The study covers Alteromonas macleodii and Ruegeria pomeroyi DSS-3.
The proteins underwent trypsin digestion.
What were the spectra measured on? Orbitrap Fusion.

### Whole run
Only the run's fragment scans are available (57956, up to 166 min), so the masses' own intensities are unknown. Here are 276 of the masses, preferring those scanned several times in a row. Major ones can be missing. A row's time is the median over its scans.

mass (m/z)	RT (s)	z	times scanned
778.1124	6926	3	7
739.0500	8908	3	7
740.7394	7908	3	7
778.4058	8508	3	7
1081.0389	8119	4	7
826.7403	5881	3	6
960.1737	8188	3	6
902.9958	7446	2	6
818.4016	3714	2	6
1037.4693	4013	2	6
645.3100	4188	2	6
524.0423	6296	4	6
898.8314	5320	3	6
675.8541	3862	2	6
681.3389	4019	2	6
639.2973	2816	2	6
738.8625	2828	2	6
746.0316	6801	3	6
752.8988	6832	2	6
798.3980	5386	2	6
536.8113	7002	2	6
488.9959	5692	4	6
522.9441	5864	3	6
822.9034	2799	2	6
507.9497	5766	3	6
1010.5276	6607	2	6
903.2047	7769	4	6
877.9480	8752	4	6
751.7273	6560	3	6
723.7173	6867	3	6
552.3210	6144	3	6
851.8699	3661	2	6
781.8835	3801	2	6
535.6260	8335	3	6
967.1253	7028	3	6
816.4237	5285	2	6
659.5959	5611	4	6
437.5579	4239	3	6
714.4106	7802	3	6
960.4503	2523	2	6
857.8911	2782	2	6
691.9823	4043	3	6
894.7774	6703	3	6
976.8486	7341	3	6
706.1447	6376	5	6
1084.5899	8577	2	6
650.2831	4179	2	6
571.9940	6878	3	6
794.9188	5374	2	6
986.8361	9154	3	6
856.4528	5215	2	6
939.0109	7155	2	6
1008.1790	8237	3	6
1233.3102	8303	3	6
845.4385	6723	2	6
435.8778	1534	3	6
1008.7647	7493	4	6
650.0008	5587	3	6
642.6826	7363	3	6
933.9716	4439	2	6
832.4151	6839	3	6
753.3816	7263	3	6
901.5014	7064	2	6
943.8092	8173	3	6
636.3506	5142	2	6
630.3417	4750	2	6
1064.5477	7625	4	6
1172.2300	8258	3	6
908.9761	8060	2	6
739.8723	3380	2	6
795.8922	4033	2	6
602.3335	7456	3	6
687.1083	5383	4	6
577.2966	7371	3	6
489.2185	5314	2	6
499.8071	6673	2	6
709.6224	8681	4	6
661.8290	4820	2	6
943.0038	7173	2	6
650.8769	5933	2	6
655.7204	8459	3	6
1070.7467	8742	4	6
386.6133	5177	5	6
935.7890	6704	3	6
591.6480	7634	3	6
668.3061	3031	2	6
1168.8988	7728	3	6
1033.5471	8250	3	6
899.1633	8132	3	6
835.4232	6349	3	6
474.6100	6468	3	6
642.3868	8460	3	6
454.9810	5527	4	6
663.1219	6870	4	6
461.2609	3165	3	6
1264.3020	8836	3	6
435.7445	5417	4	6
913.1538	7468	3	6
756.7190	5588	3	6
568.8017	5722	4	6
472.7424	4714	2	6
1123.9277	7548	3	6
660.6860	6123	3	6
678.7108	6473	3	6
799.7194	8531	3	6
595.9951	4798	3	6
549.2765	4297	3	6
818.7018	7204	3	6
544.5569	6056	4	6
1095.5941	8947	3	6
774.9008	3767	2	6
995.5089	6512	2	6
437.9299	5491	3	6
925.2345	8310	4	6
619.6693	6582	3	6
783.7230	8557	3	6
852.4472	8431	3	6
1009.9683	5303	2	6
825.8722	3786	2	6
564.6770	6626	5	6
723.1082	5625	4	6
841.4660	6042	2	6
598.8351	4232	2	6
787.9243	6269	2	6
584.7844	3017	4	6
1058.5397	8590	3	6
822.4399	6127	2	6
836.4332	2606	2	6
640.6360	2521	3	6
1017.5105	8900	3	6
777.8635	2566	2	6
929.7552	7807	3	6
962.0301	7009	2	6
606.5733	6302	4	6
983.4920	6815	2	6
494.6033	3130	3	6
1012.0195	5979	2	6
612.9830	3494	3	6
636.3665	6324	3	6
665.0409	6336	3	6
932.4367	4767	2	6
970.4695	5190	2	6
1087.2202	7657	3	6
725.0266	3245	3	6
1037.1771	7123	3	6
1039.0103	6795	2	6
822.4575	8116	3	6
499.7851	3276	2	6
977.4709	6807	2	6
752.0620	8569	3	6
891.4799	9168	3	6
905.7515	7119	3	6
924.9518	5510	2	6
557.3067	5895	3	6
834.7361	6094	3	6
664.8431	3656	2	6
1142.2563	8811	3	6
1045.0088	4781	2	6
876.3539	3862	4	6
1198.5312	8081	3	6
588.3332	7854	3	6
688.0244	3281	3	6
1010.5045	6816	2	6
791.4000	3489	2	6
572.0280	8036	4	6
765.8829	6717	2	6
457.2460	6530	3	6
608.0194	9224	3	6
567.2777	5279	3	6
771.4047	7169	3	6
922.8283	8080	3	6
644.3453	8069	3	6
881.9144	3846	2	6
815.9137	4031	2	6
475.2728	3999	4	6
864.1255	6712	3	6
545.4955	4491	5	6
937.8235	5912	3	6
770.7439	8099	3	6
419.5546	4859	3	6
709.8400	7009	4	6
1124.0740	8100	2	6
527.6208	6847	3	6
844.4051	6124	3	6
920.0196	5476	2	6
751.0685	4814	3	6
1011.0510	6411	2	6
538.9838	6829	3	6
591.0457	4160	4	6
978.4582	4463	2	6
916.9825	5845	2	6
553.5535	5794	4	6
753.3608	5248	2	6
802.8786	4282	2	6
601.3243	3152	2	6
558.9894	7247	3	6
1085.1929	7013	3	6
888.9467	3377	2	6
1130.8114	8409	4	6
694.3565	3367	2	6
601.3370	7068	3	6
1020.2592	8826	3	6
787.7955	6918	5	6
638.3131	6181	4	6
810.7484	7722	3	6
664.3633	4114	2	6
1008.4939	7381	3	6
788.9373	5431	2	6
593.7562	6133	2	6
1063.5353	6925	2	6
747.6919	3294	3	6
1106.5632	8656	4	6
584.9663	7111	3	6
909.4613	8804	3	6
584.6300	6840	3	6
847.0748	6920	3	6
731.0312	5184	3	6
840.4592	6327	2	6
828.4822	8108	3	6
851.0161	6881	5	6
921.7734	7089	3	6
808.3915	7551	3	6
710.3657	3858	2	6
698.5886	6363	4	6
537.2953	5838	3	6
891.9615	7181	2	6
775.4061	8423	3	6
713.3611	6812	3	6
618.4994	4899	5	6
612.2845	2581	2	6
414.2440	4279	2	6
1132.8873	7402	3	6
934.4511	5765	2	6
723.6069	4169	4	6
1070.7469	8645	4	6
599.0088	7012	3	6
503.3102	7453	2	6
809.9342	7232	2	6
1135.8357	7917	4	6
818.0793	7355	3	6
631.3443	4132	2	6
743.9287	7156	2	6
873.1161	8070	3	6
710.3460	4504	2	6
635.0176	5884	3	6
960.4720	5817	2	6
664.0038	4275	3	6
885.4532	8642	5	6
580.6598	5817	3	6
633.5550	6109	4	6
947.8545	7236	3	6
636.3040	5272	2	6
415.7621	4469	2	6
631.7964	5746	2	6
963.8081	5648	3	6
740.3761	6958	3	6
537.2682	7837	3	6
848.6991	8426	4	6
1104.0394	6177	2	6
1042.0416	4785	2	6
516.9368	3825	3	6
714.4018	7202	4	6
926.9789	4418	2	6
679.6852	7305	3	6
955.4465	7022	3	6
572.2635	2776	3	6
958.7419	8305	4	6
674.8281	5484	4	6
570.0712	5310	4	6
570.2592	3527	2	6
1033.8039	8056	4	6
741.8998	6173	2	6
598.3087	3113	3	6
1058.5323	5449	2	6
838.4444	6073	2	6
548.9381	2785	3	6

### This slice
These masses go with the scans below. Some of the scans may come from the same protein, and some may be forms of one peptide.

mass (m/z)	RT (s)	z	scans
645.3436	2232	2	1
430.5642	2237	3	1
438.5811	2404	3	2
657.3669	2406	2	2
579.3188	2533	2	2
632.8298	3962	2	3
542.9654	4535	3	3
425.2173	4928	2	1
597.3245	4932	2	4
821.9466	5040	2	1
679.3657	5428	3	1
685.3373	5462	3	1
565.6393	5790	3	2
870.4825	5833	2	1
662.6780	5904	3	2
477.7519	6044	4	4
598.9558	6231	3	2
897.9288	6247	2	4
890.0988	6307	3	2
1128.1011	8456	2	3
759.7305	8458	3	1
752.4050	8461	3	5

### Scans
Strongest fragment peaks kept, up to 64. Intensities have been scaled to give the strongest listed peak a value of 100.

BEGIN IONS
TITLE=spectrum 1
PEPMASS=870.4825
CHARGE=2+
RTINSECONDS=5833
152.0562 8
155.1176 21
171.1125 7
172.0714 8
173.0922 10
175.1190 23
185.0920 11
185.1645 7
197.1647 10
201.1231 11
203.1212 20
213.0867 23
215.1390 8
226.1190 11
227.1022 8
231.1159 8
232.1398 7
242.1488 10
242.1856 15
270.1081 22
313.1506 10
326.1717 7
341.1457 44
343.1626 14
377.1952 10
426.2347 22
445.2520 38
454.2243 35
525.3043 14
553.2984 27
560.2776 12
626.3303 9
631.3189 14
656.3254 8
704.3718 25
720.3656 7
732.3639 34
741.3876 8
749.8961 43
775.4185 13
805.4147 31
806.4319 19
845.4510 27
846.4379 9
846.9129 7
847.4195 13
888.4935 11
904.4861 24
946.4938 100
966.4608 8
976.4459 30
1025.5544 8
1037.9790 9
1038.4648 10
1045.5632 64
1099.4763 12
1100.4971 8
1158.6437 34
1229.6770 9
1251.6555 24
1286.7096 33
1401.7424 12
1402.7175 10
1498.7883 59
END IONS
Marked peaks: y1 +R 175.1190; y2 +G 232.1398; y5 +AAA 445.2520; y6 +D 560.2776; y7 +A 631.3189; y8 +T 732.3639; y9 +L 845.4510; y10 +T 946.4938; y11 +V 1045.5632; y12 +L 1158.6437; y13 +A 1229.6770; y14 +G 1286.7096; y15 +D 1401.7424; y16 +P 1498.7883; y16²⁺ 749.8961; y17²⁺ +L 806.4319; b2 +KL 242.1856; y16-NH3²⁺ 741.3876; int(TA) 173.0922; int(PD-CO) 185.0920; int(VT) 201.1231; int(PD) 213.0867; int(TL) 215.1390; int(GAL) 242.1488; int(PDG) 270.1081; int(LPD) 326.1717; int(PDGA) 341.1457; int(PDGALV) 553.2984
Putative IDs:
- KLPDGALVTLTADAAAGR, probability 0.99
From: Beta sliding clamp (dnaN, Q5LWV3)

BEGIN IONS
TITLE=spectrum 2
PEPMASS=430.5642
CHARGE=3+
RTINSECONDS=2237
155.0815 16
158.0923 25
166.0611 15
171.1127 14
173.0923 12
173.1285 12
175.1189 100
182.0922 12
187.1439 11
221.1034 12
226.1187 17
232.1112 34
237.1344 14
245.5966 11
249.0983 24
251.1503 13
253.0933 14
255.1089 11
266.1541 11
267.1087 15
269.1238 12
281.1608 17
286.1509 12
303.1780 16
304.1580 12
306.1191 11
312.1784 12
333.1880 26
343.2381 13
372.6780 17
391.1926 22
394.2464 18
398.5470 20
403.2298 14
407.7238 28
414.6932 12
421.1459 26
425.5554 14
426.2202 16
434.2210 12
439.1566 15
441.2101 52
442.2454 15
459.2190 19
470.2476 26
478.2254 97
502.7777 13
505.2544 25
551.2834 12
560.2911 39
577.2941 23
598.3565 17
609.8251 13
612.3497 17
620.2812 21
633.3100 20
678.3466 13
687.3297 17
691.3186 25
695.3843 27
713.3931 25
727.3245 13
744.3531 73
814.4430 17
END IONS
Marked peaks: y1 +R 175.1189; y2 +E 304.1580; y3 +S 391.1926; y4 +S 478.2254; y5 +V 577.2941; y6 +T 678.3466; y9²⁺ +RVA 502.7777; y10²⁺ +D 560.2911; y11²⁺ +V 609.8251; b2 +AV 171.1127; b4 +DR 442.2454; b6 +VA 612.3497; b7 +T 713.3931; y1-NH3 158.0923; y2-H2O 286.1509; y10-H2O²⁺ 551.2834; b7-H2O 695.3843
Putative IDs:
- AVDRVATVSSER, probability 0.99
From: Beta sliding clamp (dnaN, Q5LWV3)
Further peaks fit a co-eluting peptide: EHGDLSENAEYHSAR/4 at m/z 429.44, with b2 267.1087; y3 333.1880; b4 439.1566; y4 470.2476; y5 633.3100

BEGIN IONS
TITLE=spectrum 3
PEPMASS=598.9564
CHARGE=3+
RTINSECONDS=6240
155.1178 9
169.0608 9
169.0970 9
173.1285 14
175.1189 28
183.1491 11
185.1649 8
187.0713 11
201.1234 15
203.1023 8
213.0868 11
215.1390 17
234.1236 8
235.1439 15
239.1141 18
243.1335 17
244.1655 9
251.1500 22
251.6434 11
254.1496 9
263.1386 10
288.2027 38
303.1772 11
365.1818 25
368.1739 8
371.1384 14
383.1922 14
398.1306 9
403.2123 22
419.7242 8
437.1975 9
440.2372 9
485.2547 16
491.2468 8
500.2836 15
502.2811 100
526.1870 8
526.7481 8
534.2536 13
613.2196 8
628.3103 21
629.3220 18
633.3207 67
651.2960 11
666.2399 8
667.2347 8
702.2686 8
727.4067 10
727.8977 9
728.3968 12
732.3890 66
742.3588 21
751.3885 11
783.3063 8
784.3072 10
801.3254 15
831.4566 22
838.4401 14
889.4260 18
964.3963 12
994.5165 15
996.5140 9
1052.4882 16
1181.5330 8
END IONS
Marked peaks: y4 502.2811; y4²⁺ 251.6434; y5 +M 633.3207; y6 +V 732.3890; y7 +V 831.4566; y8 +Y 994.5165; b2 +EG 187.0713; b7 702.2686; b9 +VY 964.3963; y4-NH3 485.2547; y4-NH3²⁺ 243.1335; b2-H2O 169.0608; b4-H2O 398.1306; b5-H2O 526.1870; b6-H2O 613.2196; b8-NH3 784.3072
Putative IDs:
- EGNDQSAVYVVMPMRV, probability 0.90
From: Beta sliding clamp (dnaN, Q5LWV3)
Further peaks fit a co-eluting peptide: EGLTVLEYFNSTHGAR/3 at m/z 598.63, with y1 175.1189; y3 303.1772; y4 440.2372; y7 742.3588; y8 889.4260; y9 1052.4882; y10 1181.5330

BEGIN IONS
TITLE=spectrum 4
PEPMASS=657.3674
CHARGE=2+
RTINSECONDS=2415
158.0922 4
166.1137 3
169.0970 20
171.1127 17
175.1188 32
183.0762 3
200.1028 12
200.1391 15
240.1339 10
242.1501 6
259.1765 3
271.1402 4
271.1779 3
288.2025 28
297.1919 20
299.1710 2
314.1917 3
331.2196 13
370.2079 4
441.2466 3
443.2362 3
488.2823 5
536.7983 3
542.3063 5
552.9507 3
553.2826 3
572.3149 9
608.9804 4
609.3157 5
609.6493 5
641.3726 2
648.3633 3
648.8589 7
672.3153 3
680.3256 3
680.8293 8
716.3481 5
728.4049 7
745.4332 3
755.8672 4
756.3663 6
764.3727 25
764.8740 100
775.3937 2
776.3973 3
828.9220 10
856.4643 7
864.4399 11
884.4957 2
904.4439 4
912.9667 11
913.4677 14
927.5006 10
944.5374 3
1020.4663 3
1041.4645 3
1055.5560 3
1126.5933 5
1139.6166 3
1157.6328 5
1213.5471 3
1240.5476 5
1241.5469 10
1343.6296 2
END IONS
Marked peaks: y1 +R 175.1188; y2 +R 331.2196; y6 745.4332; y9²⁺ +QAQ 536.7983; y10²⁺ +A 572.3149; b2 +AV 171.1127; b3 +A 242.1501; b4 +Q 370.2079; b5 +A 441.2466; b11 1139.6166; y1-NH3 158.0922; y2-NH3 314.1917; y3-NH3 443.2362; y4-NH3 542.3063; y5-NH3 641.3726; y6-NH3 728.4049; y7-NH3 856.4643; y8-NH3 927.5006; y9-NH3 1055.5560; y10-NH3 1126.5933; prec-H2O²⁺ 648.3633; prec-NH3²⁺ 648.8589; int(AQA) 271.1402; int(VAQ) 299.1710
Putative IDs:
- AVAQAQSVVERR, probability 0.99
From: Beta sliding clamp (dnaN, Q5LWV3)

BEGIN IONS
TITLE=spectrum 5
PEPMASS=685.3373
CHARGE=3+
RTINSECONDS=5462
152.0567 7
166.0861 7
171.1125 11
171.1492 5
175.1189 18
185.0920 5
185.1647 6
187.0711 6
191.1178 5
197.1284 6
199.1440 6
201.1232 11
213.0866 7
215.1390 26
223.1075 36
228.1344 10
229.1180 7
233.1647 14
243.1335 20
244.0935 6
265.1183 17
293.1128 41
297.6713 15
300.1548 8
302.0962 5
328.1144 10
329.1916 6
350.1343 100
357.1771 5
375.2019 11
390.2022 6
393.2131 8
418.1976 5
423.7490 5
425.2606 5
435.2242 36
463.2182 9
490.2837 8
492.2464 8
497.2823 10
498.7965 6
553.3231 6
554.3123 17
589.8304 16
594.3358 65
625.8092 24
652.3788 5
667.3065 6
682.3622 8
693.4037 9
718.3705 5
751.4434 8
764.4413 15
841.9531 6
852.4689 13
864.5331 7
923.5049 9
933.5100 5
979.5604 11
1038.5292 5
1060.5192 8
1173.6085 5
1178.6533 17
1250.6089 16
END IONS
Marked peaks: y1 +R 175.1189; y3 +HI 425.2606; y4 +Q 553.3231; y5 +E 682.3622; y7 +GL 852.4689; y8 +A 923.5049; y9 +D 1038.5292; y11 +PD 1250.6089; y11²⁺ 625.8092; b2 +EL 243.1335; b3 +F 390.2022; a2 215.1390
Putative IDs:
- ELFIDGEPDDAGLEQHIR, probability 0.90
From: Oxidoreductase, GMC family (SPO0190, Q5LWY0)
Further peaks fit a co-eluting peptide: VLARPDVLDQAIAVPPAPGR/3 at m/z 685.73, with y3 329.1916; y5 497.2823; y6 594.3358; b6 652.3788; y7 693.4037; b7 751.4434; y8 764.4413; b8 864.5331; b9 979.5604; b11 1178.6533

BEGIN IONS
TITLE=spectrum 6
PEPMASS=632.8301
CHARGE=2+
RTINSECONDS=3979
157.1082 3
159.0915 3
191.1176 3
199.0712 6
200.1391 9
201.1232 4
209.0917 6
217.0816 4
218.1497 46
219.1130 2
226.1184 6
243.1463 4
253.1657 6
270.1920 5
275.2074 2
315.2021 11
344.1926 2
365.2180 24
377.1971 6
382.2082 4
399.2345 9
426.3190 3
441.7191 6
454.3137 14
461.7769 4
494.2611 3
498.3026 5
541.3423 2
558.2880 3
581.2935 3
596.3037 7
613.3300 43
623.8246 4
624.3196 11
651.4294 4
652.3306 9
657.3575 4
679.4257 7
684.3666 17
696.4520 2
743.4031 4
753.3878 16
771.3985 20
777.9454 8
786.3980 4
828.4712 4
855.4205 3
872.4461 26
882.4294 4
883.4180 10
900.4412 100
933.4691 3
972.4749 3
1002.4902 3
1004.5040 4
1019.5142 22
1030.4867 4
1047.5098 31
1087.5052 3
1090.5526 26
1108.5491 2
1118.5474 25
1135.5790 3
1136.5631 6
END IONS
Marked peaks: y2 +AK 218.1497; y3 +F 365.2180; y4 +E 494.2611; y5 +S 581.2935; y6 +A 652.3306; y10 1108.5491; b2 +RL 270.1920; b3 +E 399.2345; b4 +V 498.3026; b5 +D 613.3300; b6 +A 684.3666; b7 +S 771.3985; b8 +E 900.4412; b9 +F 1047.5098; b10 +A 1118.5474; y2-H2O 200.1391; y2-NH3 201.1232; b2-NH3 253.1657; b3-NH3 382.2082; b5-NH3 596.3037; b7-H2O 753.3878; b7-H2O²⁺ 377.1971; b8-H2O 882.4294; b8-NH3 883.4180; b8-H2O²⁺ 441.7191; b9-NH3 1030.4867; a7 743.4031; a8 872.4461; a9 1019.5142; a10 1090.5526; prec-H2O²⁺ 623.8246; prec-NH3²⁺ 624.3196; int(FA-CO) 191.1176; int(SE-H2O) 199.0712; int(SE) 217.0816; int(FA) 219.1130
Putative IDs:
- RLEVDASEFAK, probability 0.99
From: Beta sliding clamp (dnaN, Q5LWV3)

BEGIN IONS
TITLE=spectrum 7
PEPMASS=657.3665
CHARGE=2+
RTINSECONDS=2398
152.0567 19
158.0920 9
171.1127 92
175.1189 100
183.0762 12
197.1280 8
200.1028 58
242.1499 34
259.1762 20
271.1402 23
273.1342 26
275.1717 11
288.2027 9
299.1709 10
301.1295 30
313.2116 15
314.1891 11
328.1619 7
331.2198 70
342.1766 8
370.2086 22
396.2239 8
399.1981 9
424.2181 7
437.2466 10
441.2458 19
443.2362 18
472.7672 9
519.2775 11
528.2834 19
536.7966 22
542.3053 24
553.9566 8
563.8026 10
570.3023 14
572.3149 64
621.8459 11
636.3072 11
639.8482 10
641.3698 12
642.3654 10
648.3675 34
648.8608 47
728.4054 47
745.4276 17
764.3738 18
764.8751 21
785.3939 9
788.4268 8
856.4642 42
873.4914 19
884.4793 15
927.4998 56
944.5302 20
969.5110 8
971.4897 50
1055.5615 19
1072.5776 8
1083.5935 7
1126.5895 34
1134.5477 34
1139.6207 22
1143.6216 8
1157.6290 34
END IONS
Same precursor as scan 4 and at about the same time. The peaks in common include scan 4's b4, b5, b11, y1, y2, y6, y9²⁺ and y10²⁺.
Marked peaks: y1 +R 175.1189; y2 +R 331.2198; y6 745.4276; y7 +Q 873.4914; y7²⁺ 437.2466; y8 +A 944.5302; y8²⁺ 472.7672; y9 +Q 1072.5776; y9²⁺ 536.7966; y10 +A 1143.6216; y10²⁺ 572.3149; y11²⁺ +V 621.8459; b2 +AV 171.1127; b3 +A 242.1499; b4 +Q 370.2086; b5 +A 441.2458; b11 1139.6207; y1-NH3 158.0920; y2-H2O 313.2116; y3-NH3 443.2362; y4-NH3 542.3053; y5-NH3 641.3698; y6-NH3 728.4054; y7-NH3 856.4642; y8-NH3 927.4998; y9-NH3 1055.5615; y9-NH3²⁺ 528.2834; y10-NH3 1126.5895; y10-NH3²⁺ 563.8026; b5-NH3 424.2181; prec-H2O²⁺ 648.3675; prec-NH3²⁺ 648.8608; int(AQ) 200.1028; int(AQA) 271.1402; int(VAQ) 299.1709; int(QAQ) 328.1619; int(AQAQ) 399.1981
Putative IDs:
- AVAQAQSVVERR, probability 0.99
From: Beta sliding clamp (dnaN, Q5LWV3)

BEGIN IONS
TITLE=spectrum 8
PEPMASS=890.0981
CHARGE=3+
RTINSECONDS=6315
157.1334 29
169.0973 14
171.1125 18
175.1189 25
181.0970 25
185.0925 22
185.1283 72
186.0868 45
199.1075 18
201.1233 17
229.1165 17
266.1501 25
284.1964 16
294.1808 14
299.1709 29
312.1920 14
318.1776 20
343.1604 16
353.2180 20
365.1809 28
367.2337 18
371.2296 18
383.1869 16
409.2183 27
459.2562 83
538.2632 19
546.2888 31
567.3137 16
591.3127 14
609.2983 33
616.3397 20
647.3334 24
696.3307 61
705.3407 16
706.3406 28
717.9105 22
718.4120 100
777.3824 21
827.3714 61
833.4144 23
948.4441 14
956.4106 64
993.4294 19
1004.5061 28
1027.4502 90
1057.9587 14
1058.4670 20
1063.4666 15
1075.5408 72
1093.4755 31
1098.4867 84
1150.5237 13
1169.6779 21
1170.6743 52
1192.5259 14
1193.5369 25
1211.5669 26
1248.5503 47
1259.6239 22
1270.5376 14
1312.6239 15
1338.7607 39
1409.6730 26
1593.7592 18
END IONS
Marked peaks: y1 +R 175.1189; y3 +YA 409.2183; y4 +E 538.2632; y5 +A 609.2983; y6 +S 696.3307; y7 +M 827.3714; y8 +E 956.4106; y9 +A 1027.4502; y10 +A 1098.4867; y11 +L 1211.5669; y12 +T 1312.6239; y13 +P 1409.6730; y13²⁺ 705.3407; y15 +PS 1593.7592; b2 +AN 186.0868; b3 +L 299.1709; b9 1004.5061; b10 +A 1075.5408; b12 +PS 1259.6239; int(LA-CO) 157.1334; int(AP) 169.0973; int(PT-CO) 171.1125; int(PT-H2O) 181.0970; int(PS) 185.0925; int(LA) 185.1283; int(PT) 199.1075; int(DL-CO) 201.1233; int(DL) 229.1165; int(PTL-H2O) 294.1808; int(PTL) 312.1920; int(PSPTLA) 567.3137
Putative IDs:
- ANLADKYDLAPSPTLAAEMSAEYAR, probability 0.99
From: Quinolinate synthase (nadA, Q5LNG2)

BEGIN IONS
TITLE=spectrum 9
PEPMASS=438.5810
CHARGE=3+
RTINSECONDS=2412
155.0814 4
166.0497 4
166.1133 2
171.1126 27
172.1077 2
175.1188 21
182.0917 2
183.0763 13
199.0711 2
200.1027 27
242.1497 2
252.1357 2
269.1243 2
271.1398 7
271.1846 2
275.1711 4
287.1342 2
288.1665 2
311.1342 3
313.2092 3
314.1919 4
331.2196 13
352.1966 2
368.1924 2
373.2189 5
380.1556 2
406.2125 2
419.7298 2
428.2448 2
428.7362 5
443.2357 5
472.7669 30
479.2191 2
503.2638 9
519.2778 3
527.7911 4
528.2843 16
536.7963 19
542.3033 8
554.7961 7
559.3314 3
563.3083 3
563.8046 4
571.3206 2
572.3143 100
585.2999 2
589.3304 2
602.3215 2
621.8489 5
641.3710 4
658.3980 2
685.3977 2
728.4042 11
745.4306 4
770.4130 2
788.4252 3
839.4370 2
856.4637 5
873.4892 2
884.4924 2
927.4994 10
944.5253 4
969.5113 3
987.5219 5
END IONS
The same neutral mass as scan 4, in a different charge state and at about the same time. The peaks in common include scan 4's b2, b3, y1, y2, y6, y9²⁺ and y10²⁺.
Marked peaks: y1 +R 175.1188; y2 +R 331.2196; y2²⁺ 166.1133; y4 +VE 559.3314; y5 +V 658.3980; y6 +S 745.4306; y6²⁺ 373.2189; y7 +Q 873.4892; y8 +A 944.5253; y8²⁺ 472.7669; y9²⁺ +Q 536.7963; y10²⁺ +A 572.3143; y11²⁺ +V 621.8489; b2 +AV 171.1126; b3 +A 242.1497; y2-H2O 313.2092; y2-NH3 314.1919; y3-NH3 443.2357; y4-NH3 542.3033; y5-NH3 641.3710; y6-NH3 728.4042; y7-NH3 856.4637; y7-H2O²⁺ 428.2448; y7-NH3²⁺ 428.7362; y8-NH3 927.4994; y9-H2O²⁺ 527.7911; y9-NH3²⁺ 528.2843; y10-H2O²⁺ 563.3083; y10-NH3²⁺ 563.8046; b4-H2O 352.1966; int(AQ-CO) 172.1077; int(AQ) 200.1027; int(AQS-H2O) 269.1243; int(AQA) 271.1398; int(AQS) 287.1342
Putative IDs:
- AVAQAQSVVERR, probability 0.99
From: Beta sliding clamp (dnaN, Q5LWV3)

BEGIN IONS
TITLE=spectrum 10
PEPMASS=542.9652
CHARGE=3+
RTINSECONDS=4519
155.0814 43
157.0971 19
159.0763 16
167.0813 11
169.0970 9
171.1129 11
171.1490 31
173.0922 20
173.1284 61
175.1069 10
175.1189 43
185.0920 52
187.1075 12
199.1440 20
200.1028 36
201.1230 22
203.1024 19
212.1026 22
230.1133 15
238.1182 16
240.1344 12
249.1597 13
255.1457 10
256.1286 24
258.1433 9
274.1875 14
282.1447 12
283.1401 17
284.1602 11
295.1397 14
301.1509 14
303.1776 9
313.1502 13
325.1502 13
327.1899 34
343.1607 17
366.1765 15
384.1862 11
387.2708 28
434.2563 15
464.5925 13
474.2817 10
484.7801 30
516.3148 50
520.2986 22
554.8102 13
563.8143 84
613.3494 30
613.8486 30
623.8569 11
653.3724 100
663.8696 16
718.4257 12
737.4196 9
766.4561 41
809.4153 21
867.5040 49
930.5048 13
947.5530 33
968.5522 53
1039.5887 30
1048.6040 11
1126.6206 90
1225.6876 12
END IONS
Marked peaks: y1 +R 175.1189; y2 +V 274.1875; y3 +I 387.2708; y4 +E 516.3148; y5 +H 653.3724; y5²⁺ 327.1899; y6 +L 766.4561; y7 +T 867.5040; y7²⁺ 434.2563; y8 +T 968.5522; y8²⁺ 484.7801; y9 +A 1039.5887; y9²⁺ 520.2986; y10 +S 1126.6206; y10²⁺ 563.8143; y11 +V 1225.6876; y11²⁺ 613.3494; y12²⁺ +T 663.8696; b3 +AGA 200.1028; b4 +T 301.1509; y10-H2O²⁺ 554.8102; b4-H2O 283.1401; b5-H2O 384.1862; int(AT-H2O) 155.0814; int(SA) 159.0763; int(VS-H2O) 169.0970; int(AT) 173.0922; int(TV-CO) 173.1284; int(TT-CO) 175.1069; int(TT-H2O) 185.0920; int(VS) 187.1075; int(TV) 201.1230; int(TT) 203.1024; int(GAT-H2O) 212.1026; int(GAT) 230.1133; int(VSA-H2O) 240.1344; int(VSA) 258.1433; y11²⁺ 13C 613.8486
Putative IDs:
- AGATTVSATTLHEIVR, probability 0.99
From: Beta sliding clamp (dnaN, Q5LWV3)

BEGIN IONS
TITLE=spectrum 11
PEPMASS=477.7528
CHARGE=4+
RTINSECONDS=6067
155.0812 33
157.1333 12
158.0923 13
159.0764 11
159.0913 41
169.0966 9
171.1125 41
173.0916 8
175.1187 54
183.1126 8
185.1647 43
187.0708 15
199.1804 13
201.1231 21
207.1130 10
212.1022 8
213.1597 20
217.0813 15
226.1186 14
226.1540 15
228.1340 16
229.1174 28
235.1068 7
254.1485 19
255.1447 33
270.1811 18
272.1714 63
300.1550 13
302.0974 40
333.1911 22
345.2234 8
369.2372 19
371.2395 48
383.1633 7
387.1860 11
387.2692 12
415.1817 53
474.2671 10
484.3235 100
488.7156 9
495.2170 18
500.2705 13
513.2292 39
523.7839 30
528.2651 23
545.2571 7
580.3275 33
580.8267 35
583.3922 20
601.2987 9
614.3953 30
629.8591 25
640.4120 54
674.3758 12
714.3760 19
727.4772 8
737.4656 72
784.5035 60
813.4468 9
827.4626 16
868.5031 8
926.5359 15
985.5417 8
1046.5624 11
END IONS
Marked peaks: y1 +R 175.1187; y2 +P 272.1714; y3 +V 371.2395; y4 +I 484.3235; y5 +V 583.3922; y6 +G 640.4120; y7 +P 737.4656; y7²⁺ 369.2372; y8 +M 868.5031; b2 +ID 229.1174; b3 +A 300.1550; b4 +D 415.1817; b5 +L 528.2651; y1-NH3 158.0923; y2-NH3 255.1447; a2 201.1231; a4 387.1860; a5 500.2705; int(PG) 155.0812; int(DA-CO) 159.0764; int(PA) 169.0966; int(AT) 173.0916; int(VI-CO) 185.1647; int(DA) 187.0708; int(VI) 213.1597; int(TD) 217.0813; int(PAG) 226.1186; int(PGV) 254.1485; int(GVI) 270.1811; int(DAD) 302.0974; int(PAGATD) 513.2292
Putative IDs:
- IDADLPAGATDMPGVIVPR, probability 0.99
From: Beta sliding clamp (dnaN, Q5LWV3)

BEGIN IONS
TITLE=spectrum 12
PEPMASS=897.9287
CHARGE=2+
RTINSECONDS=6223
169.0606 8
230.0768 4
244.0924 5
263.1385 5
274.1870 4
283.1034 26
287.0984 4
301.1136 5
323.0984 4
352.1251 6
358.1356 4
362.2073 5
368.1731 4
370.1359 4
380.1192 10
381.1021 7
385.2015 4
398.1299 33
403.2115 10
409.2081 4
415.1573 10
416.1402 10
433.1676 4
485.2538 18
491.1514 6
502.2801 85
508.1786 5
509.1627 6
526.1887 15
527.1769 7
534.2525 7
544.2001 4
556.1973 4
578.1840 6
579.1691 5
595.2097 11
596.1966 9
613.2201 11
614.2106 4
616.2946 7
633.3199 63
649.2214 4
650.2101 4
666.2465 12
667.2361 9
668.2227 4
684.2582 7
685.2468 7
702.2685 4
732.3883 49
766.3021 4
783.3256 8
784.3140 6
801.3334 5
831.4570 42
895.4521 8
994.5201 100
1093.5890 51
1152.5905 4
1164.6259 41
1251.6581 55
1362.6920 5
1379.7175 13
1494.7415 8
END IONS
The same neutral mass as scan 3, at another charge and at about the same time. The peaks in common include that scan's b7, y4, y5, y6, y7 and y8.
Marked peaks: y2 +RV 274.1870; y4 +PM 502.2801; y5 +M 633.3199; y6 +V 732.3883; y7 +V 831.4570; y8 +Y 994.5201; y9 +V 1093.5890; y10 +A 1164.6259; y11 +S 1251.6581; y12 +Q 1379.7175; y13 +D 1494.7415; b3 +EGN 301.1136; b4 +D 416.1402; b5 +Q 544.2001; b7 +SA 702.2685; b8 +V 801.3334; y4-NH3 485.2538; y5-NH3 616.2946; y12-NH3 1362.6920; b2-H2O 169.0606; b3-H2O 283.1034; b4-H2O 398.1299; b5-H2O 526.1887; b5-NH3 527.1769; b6-H2O 613.2201; b6-NH3 614.2106; b7-H2O 684.2582; b7-NH3 685.2468; b8-H2O 783.3256; b8-NH3 784.3140; int(ND) 230.0768; int(DQ) 244.0924; int(VY) 263.1385; int(GND) 287.0984; int(NDQ) 358.1356; int(VYV) 362.2073; int(PMR) 385.2015; int(GNDQ) 415.1573
Putative IDs:
- EGNDQSAVYVVMPMRV, probability 0.99
From: Beta sliding clamp (dnaN, Q5LWV3)

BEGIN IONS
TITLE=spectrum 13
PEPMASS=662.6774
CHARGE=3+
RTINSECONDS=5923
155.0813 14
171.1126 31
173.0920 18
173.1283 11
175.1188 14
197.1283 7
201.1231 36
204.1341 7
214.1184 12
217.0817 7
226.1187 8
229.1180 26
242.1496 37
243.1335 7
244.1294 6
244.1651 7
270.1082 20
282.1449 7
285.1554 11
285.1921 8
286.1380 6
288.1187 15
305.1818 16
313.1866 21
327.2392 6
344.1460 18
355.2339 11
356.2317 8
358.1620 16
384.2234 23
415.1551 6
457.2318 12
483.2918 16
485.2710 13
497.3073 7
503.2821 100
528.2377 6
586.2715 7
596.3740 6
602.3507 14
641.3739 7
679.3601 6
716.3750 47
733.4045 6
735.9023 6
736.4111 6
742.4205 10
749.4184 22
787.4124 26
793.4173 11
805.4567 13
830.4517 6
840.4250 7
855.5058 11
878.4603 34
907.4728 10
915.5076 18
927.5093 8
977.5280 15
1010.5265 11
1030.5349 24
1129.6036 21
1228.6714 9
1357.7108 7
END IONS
Marked peaks: y1 +R 175.1188; y6 716.3750; y7 +A 787.4124; y8 +K 915.5076; y9 +D 1030.5349; y10 +V 1129.6036; y11 +V 1228.6714; y12 +E 1357.7108; y12²⁺ 679.3601; y13²⁺ +I 735.9023; y14²⁺ +D 793.4173; y16²⁺ +DL 907.4728; b2 +AT 173.0920; b3 +D 288.1187; b2-H2O 155.0813; b3-H2O 270.1082; int(DLD) 344.1460; int(DIE) 358.1620; int(DLDI) 457.2318
Putative IDs:
- ATDLDIEVVDKAPAMIER, probability 0.99
From: Beta sliding clamp (dnaN, Q5LWV3)
Further peaks fit a co-eluting peptide: AVAAAVLGDGNAVEFVPTTGK/3 at m/z 663.02, with b2 171.1126; y2 204.1341; b3 242.1496; y3 305.1818; b4 313.1866; b5 384.2234; b6 483.2918; y5 503.2821; b7 596.3740; y6 602.3507; y7 749.4184; y8 878.4603; y9 977.5280; b12 1010.5265

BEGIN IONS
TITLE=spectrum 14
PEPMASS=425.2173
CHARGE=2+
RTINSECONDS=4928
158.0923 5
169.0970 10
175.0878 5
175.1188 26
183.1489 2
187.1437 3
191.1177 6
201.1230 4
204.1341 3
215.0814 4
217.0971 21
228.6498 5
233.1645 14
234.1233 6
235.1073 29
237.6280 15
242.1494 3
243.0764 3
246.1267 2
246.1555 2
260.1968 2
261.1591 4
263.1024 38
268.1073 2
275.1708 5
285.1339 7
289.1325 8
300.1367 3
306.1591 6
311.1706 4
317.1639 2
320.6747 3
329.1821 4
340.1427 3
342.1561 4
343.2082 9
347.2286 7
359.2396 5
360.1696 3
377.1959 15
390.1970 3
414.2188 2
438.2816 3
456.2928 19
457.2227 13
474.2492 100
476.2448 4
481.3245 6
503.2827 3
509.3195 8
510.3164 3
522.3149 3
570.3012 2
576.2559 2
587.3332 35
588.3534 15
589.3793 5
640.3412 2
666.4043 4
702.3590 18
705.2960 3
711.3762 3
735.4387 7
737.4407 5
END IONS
Marked peaks: y1 +R 175.1188; y2 +M 306.1591; y3 +A 377.1959; y4 +P 474.2492; y4²⁺ 237.6280; y5 +L 587.3332; y6 +D 702.3590; b2 +FD 263.1024; y1-NH3 158.0923; y2-NH3 289.1325; y3-NH3 360.1696; y4-NH3 457.2227; y5-NH3 570.3012; a2 235.1073; int(PA) 169.0970; int(PAM) 300.1367
Putative IDs:
- FDLPAMR, probability 0.99
From: Quinolinate synthase (nadA, Q5LNG2)
Further peaks fit a co-eluting peptide: NFGIMAHIDAGK/3 at m/z 425.22, with y2 204.1341; y3 275.1708; y4 390.1970; y5 503.2827; y6 640.3412; y7 711.3762

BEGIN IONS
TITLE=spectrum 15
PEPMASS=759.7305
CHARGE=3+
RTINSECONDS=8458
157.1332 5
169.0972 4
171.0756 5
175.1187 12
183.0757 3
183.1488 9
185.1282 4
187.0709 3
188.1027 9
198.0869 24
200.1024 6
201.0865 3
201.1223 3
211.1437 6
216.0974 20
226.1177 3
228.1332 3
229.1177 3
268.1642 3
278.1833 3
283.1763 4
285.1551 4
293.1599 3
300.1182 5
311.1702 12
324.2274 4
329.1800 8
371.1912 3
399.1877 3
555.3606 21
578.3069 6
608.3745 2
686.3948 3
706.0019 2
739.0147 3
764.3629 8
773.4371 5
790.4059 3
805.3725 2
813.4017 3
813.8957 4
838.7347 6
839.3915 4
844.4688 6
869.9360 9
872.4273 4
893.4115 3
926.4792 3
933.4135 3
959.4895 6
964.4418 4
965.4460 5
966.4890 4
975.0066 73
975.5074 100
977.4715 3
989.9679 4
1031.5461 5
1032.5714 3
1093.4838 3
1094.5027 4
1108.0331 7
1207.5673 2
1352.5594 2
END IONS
Marked peaks: y1 +R 175.1187; y5 578.3069; y7 +GE 764.3629; y8 +E 893.4115; y9 +A 964.4418; y15²⁺ 813.4017; y16²⁺ +L 869.9360; y17²⁺ +I 926.4792; y18²⁺ +P 975.0066; y19²⁺ +I 1031.5461; b2 +NT 216.0974; b3 +I 329.1800; y18-NH3²⁺ 966.4890; b2-H2O 198.0869; b3-H2O 311.1702; a2 188.1027; int(LA-CO) 157.1332; int(AE-H2O) 183.0757; int(IP-CO) 183.1488; int(LA) 185.1282; int(EG) 187.0709; int(AQ) 200.1024; int(AE) 201.0865; int(IP) 211.1437; int(ANV) 285.1551; int(IPI) 324.2274; int(PILANV) 608.3745; y9 13C 965.4460; y18²⁺ 13C 975.5074
Putative IDs:
- NTIPILANVLIEAEGEGAQFR, carrying a sodium ion in place of a proton (+21.982 Da) at an undetermined site, probability 0.90
From: Beta sliding clamp (dnaN, Q5LWV3)

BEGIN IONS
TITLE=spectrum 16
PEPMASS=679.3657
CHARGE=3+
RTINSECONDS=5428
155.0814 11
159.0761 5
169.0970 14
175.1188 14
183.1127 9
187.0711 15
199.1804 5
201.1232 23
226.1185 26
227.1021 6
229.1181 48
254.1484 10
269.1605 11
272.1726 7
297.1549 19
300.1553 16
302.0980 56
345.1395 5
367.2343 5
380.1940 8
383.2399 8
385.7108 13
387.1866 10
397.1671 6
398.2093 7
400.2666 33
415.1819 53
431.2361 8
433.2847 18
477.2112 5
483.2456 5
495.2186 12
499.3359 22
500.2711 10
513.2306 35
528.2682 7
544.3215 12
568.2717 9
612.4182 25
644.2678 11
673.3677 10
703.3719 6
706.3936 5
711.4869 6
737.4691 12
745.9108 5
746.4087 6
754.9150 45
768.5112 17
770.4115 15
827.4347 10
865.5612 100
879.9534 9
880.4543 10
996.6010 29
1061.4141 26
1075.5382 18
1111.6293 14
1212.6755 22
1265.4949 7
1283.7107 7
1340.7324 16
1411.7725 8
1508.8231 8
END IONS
Relative to scan 11, the neutral mass is about 128.09 Da heavier. Shared peaks include that scan's b2, b3, b4 and b5. Shifted by that mass: scan 11's y2 to 400.2666 (y3 here), y3 to 499.3359 (y4 here), y4 to 612.4182 (y5 here), y5 to 711.4869 (y6 here), y6 to 768.5112 (y7 here).
Marked peaks: y3 +PRK 400.2666; y4 +V 499.3359; y5 +I 612.4182; y6 +V 711.4869; y7 +G 768.5112; y8 +P 865.5612; y8²⁺ 433.2847; y9 +M 996.6010; y10 +D 1111.6293; y11 +T 1212.6755; y12 +A 1283.7107; y13 +G 1340.7324; y14 +A 1411.7725; y14²⁺ 706.3936; y15 +P 1508.8231; y15²⁺ 754.9150; b2 +ID 229.1181; b3 +A 300.1553; b4 +D 415.1819; b5 +L 528.2682; y3-NH3 383.2399; y15-H2O²⁺ 745.9108; y15-NH3²⁺ 746.4087; b4-H2O 397.1671; a2 201.1232; a4 387.1866; a5 500.2711; prec-H2O³⁺ 673.3677; int(PG) 155.0814; int(DA-CO) 159.0761; int(PA) 169.0970; int(DA) 187.0711; int(PAG) 226.1185; int(PGV) 254.1484; int(PAGA) 297.1549; int(DAD) 302.0980; int(GATD) 345.1395; int(PGVI) 367.2343; int(PAGATD) 513.2306
Putative IDs:
- IDADLPAGATDMPGVIVPRK, probability 0.99
From: Beta sliding clamp (dnaN, Q5LWV3)

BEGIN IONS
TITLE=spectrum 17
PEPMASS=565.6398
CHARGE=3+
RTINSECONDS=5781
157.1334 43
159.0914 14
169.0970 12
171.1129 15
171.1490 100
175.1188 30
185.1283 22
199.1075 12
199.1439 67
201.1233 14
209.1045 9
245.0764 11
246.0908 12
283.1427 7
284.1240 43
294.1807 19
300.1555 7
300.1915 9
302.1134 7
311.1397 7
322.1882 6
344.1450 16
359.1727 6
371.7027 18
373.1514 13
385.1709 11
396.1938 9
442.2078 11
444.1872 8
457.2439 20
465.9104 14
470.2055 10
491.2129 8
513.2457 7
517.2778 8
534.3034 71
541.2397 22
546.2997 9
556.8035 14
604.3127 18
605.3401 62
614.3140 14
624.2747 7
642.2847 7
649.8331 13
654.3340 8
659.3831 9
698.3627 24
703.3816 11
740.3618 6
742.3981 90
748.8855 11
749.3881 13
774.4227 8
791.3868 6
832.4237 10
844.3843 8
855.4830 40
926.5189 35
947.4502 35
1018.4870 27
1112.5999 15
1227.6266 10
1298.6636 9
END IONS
Marked peaks: y1 +R 175.1188; y4 +PYV 534.3034; y5 +A 605.3401; y6 +H 742.3981; y6²⁺ 371.7027; y7 +I 855.4830; y8 +A 926.5189; y9 +W 1112.5999; y9²⁺ 556.8035; y10 +D 1227.6266; y10²⁺ 614.3140; y11 +A 1298.6636; y11²⁺ 649.8331; y12²⁺ +P 698.3627; y12³⁺ 465.9104; y13²⁺ +T 748.8855; b2 +VV 199.1439; b3 +T 300.1915; y4-NH3 517.2778; a2 171.1490; int(AI-CO) 157.1334; int(PA) 169.0970; int(TP-CO) 171.1129; int(AI) 185.1283; int(TP) 199.1075; int(VT) 201.1233; int(HA) 209.1045; int(PAD) 284.1240; int(DW) 302.1134; int(AIH) 322.1882; int(ADW) 373.1514; int(TPAD) 385.1709; int(ADWA) 444.1872; int(PADW) 470.2055; int(PADWA) 541.2397; imm W 159.0914; y13²⁺ 13C 749.3881
Putative IDs:
- VVTPADWAIHAPYVR, probability 0.99
From: Quinolinate synthase (nadA, Q5LNG2)

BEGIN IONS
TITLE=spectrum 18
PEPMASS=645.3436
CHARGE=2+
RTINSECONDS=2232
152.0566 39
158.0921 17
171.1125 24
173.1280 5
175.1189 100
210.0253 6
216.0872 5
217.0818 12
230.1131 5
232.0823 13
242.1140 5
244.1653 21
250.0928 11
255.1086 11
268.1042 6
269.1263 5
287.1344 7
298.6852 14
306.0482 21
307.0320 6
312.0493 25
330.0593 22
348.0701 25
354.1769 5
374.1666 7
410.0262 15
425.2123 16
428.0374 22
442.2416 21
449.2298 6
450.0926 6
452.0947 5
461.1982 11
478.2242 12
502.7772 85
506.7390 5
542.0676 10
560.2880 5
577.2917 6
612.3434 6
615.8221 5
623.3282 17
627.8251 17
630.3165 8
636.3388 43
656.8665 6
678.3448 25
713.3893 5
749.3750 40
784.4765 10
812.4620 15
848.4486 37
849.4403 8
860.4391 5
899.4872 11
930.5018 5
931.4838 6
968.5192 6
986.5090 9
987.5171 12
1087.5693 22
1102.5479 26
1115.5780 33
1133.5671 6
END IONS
The same neutral mass as scan 2, in a different charge state and at about the same time. Shared peaks include that scan's b6, b7, y1, y4, y5, y6, y9²⁺ and y10²⁺.
Marked peaks: y1 +R 175.1189; y4 +SSE 478.2242; y5 +V 577.2917; y6 +T 678.3448; y7 +A 749.3750; y8 +V 848.4486; y9²⁺ +R 502.7772; y10²⁺ +D 560.2880; b2 +AV 171.1125; b4 +DR 442.2416; b6 +VA 612.3434; b7 +T 713.3893; b8 +V 812.4620; b9 +S 899.4872; b10 +S 986.5090; b11 +E 1115.5780; y1-NH3 158.0921; y2-NH3 287.1344; y3-NH3 374.1666; y4-NH3 461.1982; y9-NH3 987.5171; y10-NH3 1102.5479; b4-NH3 425.2123; b10-H2O 968.5192; a11 1087.5693; prec-H2O²⁺ 636.3388; int(SE) 217.0818
Putative IDs:
- AVDRVATVSSER, probability 0.99
From: Beta sliding clamp (dnaN, Q5LWV3)

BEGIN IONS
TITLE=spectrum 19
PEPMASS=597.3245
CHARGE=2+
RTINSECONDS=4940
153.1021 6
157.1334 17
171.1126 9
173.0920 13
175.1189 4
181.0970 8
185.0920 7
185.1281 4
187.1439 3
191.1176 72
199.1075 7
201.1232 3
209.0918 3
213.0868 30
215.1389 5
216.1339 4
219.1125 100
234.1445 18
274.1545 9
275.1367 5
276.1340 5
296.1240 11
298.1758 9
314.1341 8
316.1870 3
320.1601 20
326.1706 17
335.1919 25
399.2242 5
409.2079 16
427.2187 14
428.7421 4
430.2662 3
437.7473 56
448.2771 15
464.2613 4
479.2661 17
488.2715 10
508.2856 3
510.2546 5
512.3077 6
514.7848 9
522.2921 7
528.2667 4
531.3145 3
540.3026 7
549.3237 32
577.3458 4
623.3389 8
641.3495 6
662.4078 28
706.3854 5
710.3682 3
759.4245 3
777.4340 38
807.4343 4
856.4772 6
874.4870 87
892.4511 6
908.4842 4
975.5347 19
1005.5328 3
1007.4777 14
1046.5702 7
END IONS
Marked peaks: y2 +SK 234.1445; y3 +T 335.1919; y4 +L 448.2771; y5 +T 549.3237; y6 +I 662.4078; y7 +D 777.4340; y8 +P 874.4870; y8²⁺ 437.7473; y9 +T 975.5347; y9²⁺ 488.2715; y10 +A 1046.5702; b2 +FA 219.1125; b3 +T 320.1601; y2-H2O 216.1339; y4-H2O 430.2662; y5-H2O 531.3145; y7-H2O 759.4245; y8-H2O 856.4772; y8-H2O²⁺ 428.7421; y9-H2O²⁺ 479.2661; y10-H2O²⁺ 514.7848; a2 191.1176; int(TP-CO) 171.1126; int(AT) 173.0920; int(TP-H2O) 181.0970; int(PD-CO) 185.0920; int(IT-CO) 187.1439; int(TP) 199.1075; int(PD) 213.0868; int(IT) 215.1389; int(TPD-H2O) 296.1240; int(TLT-H2O) 298.1758; int(TPD) 314.1341; int(TLT) 316.1870; int(PDI) 326.1706; int(TPDI) 427.2187; int(PDITL) 540.3026; int(PDITLT) 641.3495
Putative IDs:
- FATPDITLTSK, probability 0.99
From: Beta sliding clamp (dnaN, Q5LWV3)

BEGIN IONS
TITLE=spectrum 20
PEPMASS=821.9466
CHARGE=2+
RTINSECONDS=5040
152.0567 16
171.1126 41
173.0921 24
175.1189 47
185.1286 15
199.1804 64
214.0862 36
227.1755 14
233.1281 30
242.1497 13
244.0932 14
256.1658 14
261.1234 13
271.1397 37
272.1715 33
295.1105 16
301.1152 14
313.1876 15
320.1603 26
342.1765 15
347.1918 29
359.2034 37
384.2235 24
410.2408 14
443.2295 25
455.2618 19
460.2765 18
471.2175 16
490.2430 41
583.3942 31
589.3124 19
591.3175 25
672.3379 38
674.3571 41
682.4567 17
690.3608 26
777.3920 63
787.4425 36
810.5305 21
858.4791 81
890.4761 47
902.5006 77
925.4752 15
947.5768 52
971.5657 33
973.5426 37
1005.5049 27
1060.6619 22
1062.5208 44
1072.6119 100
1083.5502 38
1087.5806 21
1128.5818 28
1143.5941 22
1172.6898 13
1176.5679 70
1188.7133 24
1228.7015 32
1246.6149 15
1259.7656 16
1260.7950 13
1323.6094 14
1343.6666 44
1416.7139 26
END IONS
Marked peaks: y3 +AEK 347.1918; y4 +I 460.2765; y5 +M 591.3175; y8 +PTI 902.5006; y9 +A 973.5426; y10 +N 1087.5806; y14 1416.7139; b2 +LI 227.1755; b5 +GGN 455.2618; y7-H2O 787.4425; a2 199.1804
Putative IDs:
- LIGGNTNAPTIMIAEK, probability 0.99
From: Oxidoreductase, GMC family (SPO0190, Q5LWY0)
Further peaks fit a co-eluting peptide: AAQLAQLHQVPVLVR/2 at m/z 821.99, with y1 175.1189; b3 271.1397; b4 384.2235; y5 583.3942; y6 682.4567; y8 947.5768; y9 1060.6619; y10 1188.7133; y11 1259.7656

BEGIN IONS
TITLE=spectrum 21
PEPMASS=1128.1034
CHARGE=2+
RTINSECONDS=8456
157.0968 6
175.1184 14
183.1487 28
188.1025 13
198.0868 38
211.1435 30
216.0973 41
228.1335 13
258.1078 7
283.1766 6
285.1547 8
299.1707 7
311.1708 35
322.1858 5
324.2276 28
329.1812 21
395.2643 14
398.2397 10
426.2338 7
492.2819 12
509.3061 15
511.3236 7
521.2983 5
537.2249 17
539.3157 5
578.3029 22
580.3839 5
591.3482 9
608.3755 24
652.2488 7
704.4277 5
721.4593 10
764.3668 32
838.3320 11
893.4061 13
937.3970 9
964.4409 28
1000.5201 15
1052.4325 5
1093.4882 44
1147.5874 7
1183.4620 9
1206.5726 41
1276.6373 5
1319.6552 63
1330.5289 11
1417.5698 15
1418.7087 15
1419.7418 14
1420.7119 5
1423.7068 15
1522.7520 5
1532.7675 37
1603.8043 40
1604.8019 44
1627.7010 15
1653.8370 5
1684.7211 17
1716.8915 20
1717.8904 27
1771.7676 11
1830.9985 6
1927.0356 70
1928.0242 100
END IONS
Relative to scan 15, this peptide measures about 21.98 Da lighter. Shared peaks include that scan's b2, b3, y1, y5, y7, y8 and y9.
Marked peaks: y1 +R 175.1184; y2 +F 322.1858; y5 +GAQ 578.3029; y7 +GE 764.3668; y8 +E 893.4061; y9 +A 964.4409; y10 +E 1093.4882; y11 +I 1206.5726; y12 +L 1319.6552; y14 +NV 1532.7675; y15 +A 1603.8043; y16 +L 1716.8915; y18 +PI 1927.0356; b2 +NT 216.0973; b3 +I 329.1812; b4 +P 426.2338; b5 +I 539.3157; b2-H2O 198.0868; b3-H2O 311.1708; b17-NH3 1717.8904; a2 188.1025; a4 398.2397; a5 511.3236; int(IP-CO) 183.1487; int(IP) 211.1435; int(AEG) 258.1078; int(ANV) 285.1547; int(LAN) 299.1707; int(IPI) 324.2276; int(PILA) 395.2643; int(PILAN) 509.3061; int(PILANV) 608.3755; y15 13C 1604.8019; y18 13C 1928.0242
Putative IDs:
- NTIPILANVLIEAEGEGAQFR, probability 0.99
From: Beta sliding clamp (dnaN, Q5LWV3)

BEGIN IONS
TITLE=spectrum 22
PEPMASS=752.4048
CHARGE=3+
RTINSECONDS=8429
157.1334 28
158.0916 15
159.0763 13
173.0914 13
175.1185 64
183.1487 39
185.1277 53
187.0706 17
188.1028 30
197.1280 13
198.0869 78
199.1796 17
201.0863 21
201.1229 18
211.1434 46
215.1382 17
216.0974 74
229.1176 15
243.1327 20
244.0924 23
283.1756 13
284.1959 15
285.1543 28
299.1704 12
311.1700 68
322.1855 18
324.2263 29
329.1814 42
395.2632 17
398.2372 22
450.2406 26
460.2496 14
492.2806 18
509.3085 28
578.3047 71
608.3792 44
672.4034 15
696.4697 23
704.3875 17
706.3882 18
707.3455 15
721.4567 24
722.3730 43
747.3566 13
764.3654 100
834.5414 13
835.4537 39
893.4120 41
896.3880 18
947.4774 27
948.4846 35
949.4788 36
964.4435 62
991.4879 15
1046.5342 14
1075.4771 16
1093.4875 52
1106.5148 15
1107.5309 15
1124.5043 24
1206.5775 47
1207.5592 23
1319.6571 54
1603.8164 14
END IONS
Same neutral mass as scan 21, at another charge and at about the same time. Shared peaks include scan 21's y5, y7, y8, y9, y10, y11, y12 and y15.
Marked peaks: y1 +R 175.1185; y2 +F 322.1855; y3 +Q 450.2406; y5 +GA 578.3047; y6 +E 707.3455; y7 +G 764.3654; y8 +E 893.4120; y9 +A 964.4435; y10 +E 1093.4875; y11 +I 1206.5775; y12 +L 1319.6571; y15 +ANV 1603.8164; b2 +NT 216.0974; b3 +I 329.1814; y1-NH3 158.0916; y10-H2O 1075.4771; b2-H2O 198.0869; b3-H2O 311.1700; a2 188.1028; int(LA-CO) 157.1334; int(EG-CO) 159.0763; int(EA-CO) 173.0914; int(IP-CO) 183.1487; int(LA) 185.1277; int(EG) 187.0706; int(TI-H2O) 197.1280; int(EA) 201.0863; int(IP) 211.1434; int(TI) 215.1382; int(IE) 243.1327; int(GEG) 244.0924; int(ANV) 285.1543; int(LAN) 299.1704; int(IPI) 324.2263; int(PILA) 395.2632; int(LANV) 398.2372; int(PILAN) 509.3085; int(PILANV) 608.3792
Putative IDs:
- NTIPILANVLIEAEGEGAQFR, probability 0.99
From: Beta sliding clamp (dnaN, Q5LWV3)

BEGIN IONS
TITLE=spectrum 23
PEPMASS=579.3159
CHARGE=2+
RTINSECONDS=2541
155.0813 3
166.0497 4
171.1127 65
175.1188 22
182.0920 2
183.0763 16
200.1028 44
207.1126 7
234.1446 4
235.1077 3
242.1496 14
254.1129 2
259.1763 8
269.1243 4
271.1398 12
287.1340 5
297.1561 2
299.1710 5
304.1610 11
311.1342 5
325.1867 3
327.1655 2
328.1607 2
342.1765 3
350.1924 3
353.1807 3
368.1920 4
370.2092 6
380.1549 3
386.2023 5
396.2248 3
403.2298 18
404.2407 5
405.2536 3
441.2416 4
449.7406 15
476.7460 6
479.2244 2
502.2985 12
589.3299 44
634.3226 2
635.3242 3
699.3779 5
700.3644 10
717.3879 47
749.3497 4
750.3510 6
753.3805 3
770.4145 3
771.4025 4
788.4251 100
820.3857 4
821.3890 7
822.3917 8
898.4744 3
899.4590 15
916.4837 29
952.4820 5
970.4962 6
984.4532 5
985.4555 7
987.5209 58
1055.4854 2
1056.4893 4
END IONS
Against scan 7, the neutral mass is about 156.10 Da lighter. Shared peaks include scan 7's b2, b3, b4, b5 and y1. Moved by the same mass: scan 7's y6 to 589.3299 (y5 here), y7 to 717.3879 (y6 here), y8 to 788.4251 (y7 here), y9 to 916.4837 (y8 here), y10 to 987.5209 (y9 here).
Marked peaks: y1 +R 175.1188; y2 +E 304.1610; y3 +V 403.2298; y4 +V 502.2985; y5 +S 589.3299; y6 +Q 717.3879; y7 +A 788.4251; y8 +Q 916.4837; y9 +A 987.5209; b2 +AV 171.1127; b3 +A 242.1496; b4 +Q 370.2092; b5 +A 441.2416; y2-NH3 287.1340; y3-NH3 386.2023; y6-H2O 699.3779; y6-NH3 700.3644; y6-H2O²⁺ 350.1924; y7-H2O 770.4145; y7-NH3 771.4025; y8-H2O 898.4744; y8-NH3 899.4590; y8-H2O²⁺ 449.7406; y9-NH3 970.4962; b4-NH3 353.1807; int(AQ) 200.1028; int(AQA) 271.1398; int(VAQ) 299.1710; int(QAQ) 328.1607
Putative IDs:
- AVAQAQSVVER, probability 0.99
From: Beta sliding clamp (dnaN, Q5LWV3)

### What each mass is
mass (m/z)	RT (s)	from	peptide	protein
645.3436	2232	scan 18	AVDRVATVSSER	dnaN
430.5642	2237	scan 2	AVDRVATVSSER	dnaN
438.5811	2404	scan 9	AVAQAQSVVERR	dnaN
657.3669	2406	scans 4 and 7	AVAQAQSVVERR	dnaN
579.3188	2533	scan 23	AVAQAQSVVER	dnaN
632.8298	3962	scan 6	RLEVDASEFAK	dnaN
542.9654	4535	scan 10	AGATTVSATTLHEIVR	dnaN
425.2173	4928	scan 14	FDLPAMR	nadA
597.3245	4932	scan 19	FATPDITLTSK	dnaN
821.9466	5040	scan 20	LIGGNTNAPTIMIAEK	Oxidoreductase, GMC family (Q5LWY0)
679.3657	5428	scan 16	IDADLPAGATDMPGVIVPRK	dnaN
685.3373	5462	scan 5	ELFIDGEPDDAGLEQHIR	Oxidoreductase, GMC family (Q5LWY0)
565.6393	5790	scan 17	VVTPADWAIHAPYVR	nadA
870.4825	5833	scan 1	KLPDGALVTLTADAAAGR	dnaN
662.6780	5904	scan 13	ATDLDIEVVDKAPAMIER	dnaN
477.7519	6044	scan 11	IDADLPAGATDMPGVIVPR	dnaN
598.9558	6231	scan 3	EGNDQSAVYVVMPMRV	dnaN
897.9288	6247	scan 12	EGNDQSAVYVVMPMRV	dnaN
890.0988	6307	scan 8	ANLADKYDLAPSPTLAAEMSAEYAR	nadA
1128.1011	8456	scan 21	NTIPILANVLIEAEGEGAQFR	dnaN
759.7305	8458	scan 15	NTIPILANVLIEAEGEGAQFR with a sodium ion in place of a proton (+21.982 Da) (unlocalised)	dnaN
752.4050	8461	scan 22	NTIPILANVLIEAEGEGAQFR	dnaN

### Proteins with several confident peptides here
- Scans 1, 2, 3, 4, 6, 7, 9, 10, 11, 12, 13, 15, 16, 18, 19, 21, 22 and 23: 12 peptides of Beta sliding clamp (dnaN, Q5LWV3). These scans cover residues 13-97, 185-204, 231-241, 261-283 and 357-372 of its 372 residues.
- Scans 5 and 20: 2 peptides of Oxidoreductase, GMC family (SPO0190, Q5LWY0). These scans cover residues 448-465 and 511-526 of its 537 residues.
- Scans 8, 14 and 17: 3 peptides of Quinolinate synthase (nadA, Q5LNG2). These scans cover residues 2-33 and 37-51 of its 350 residues.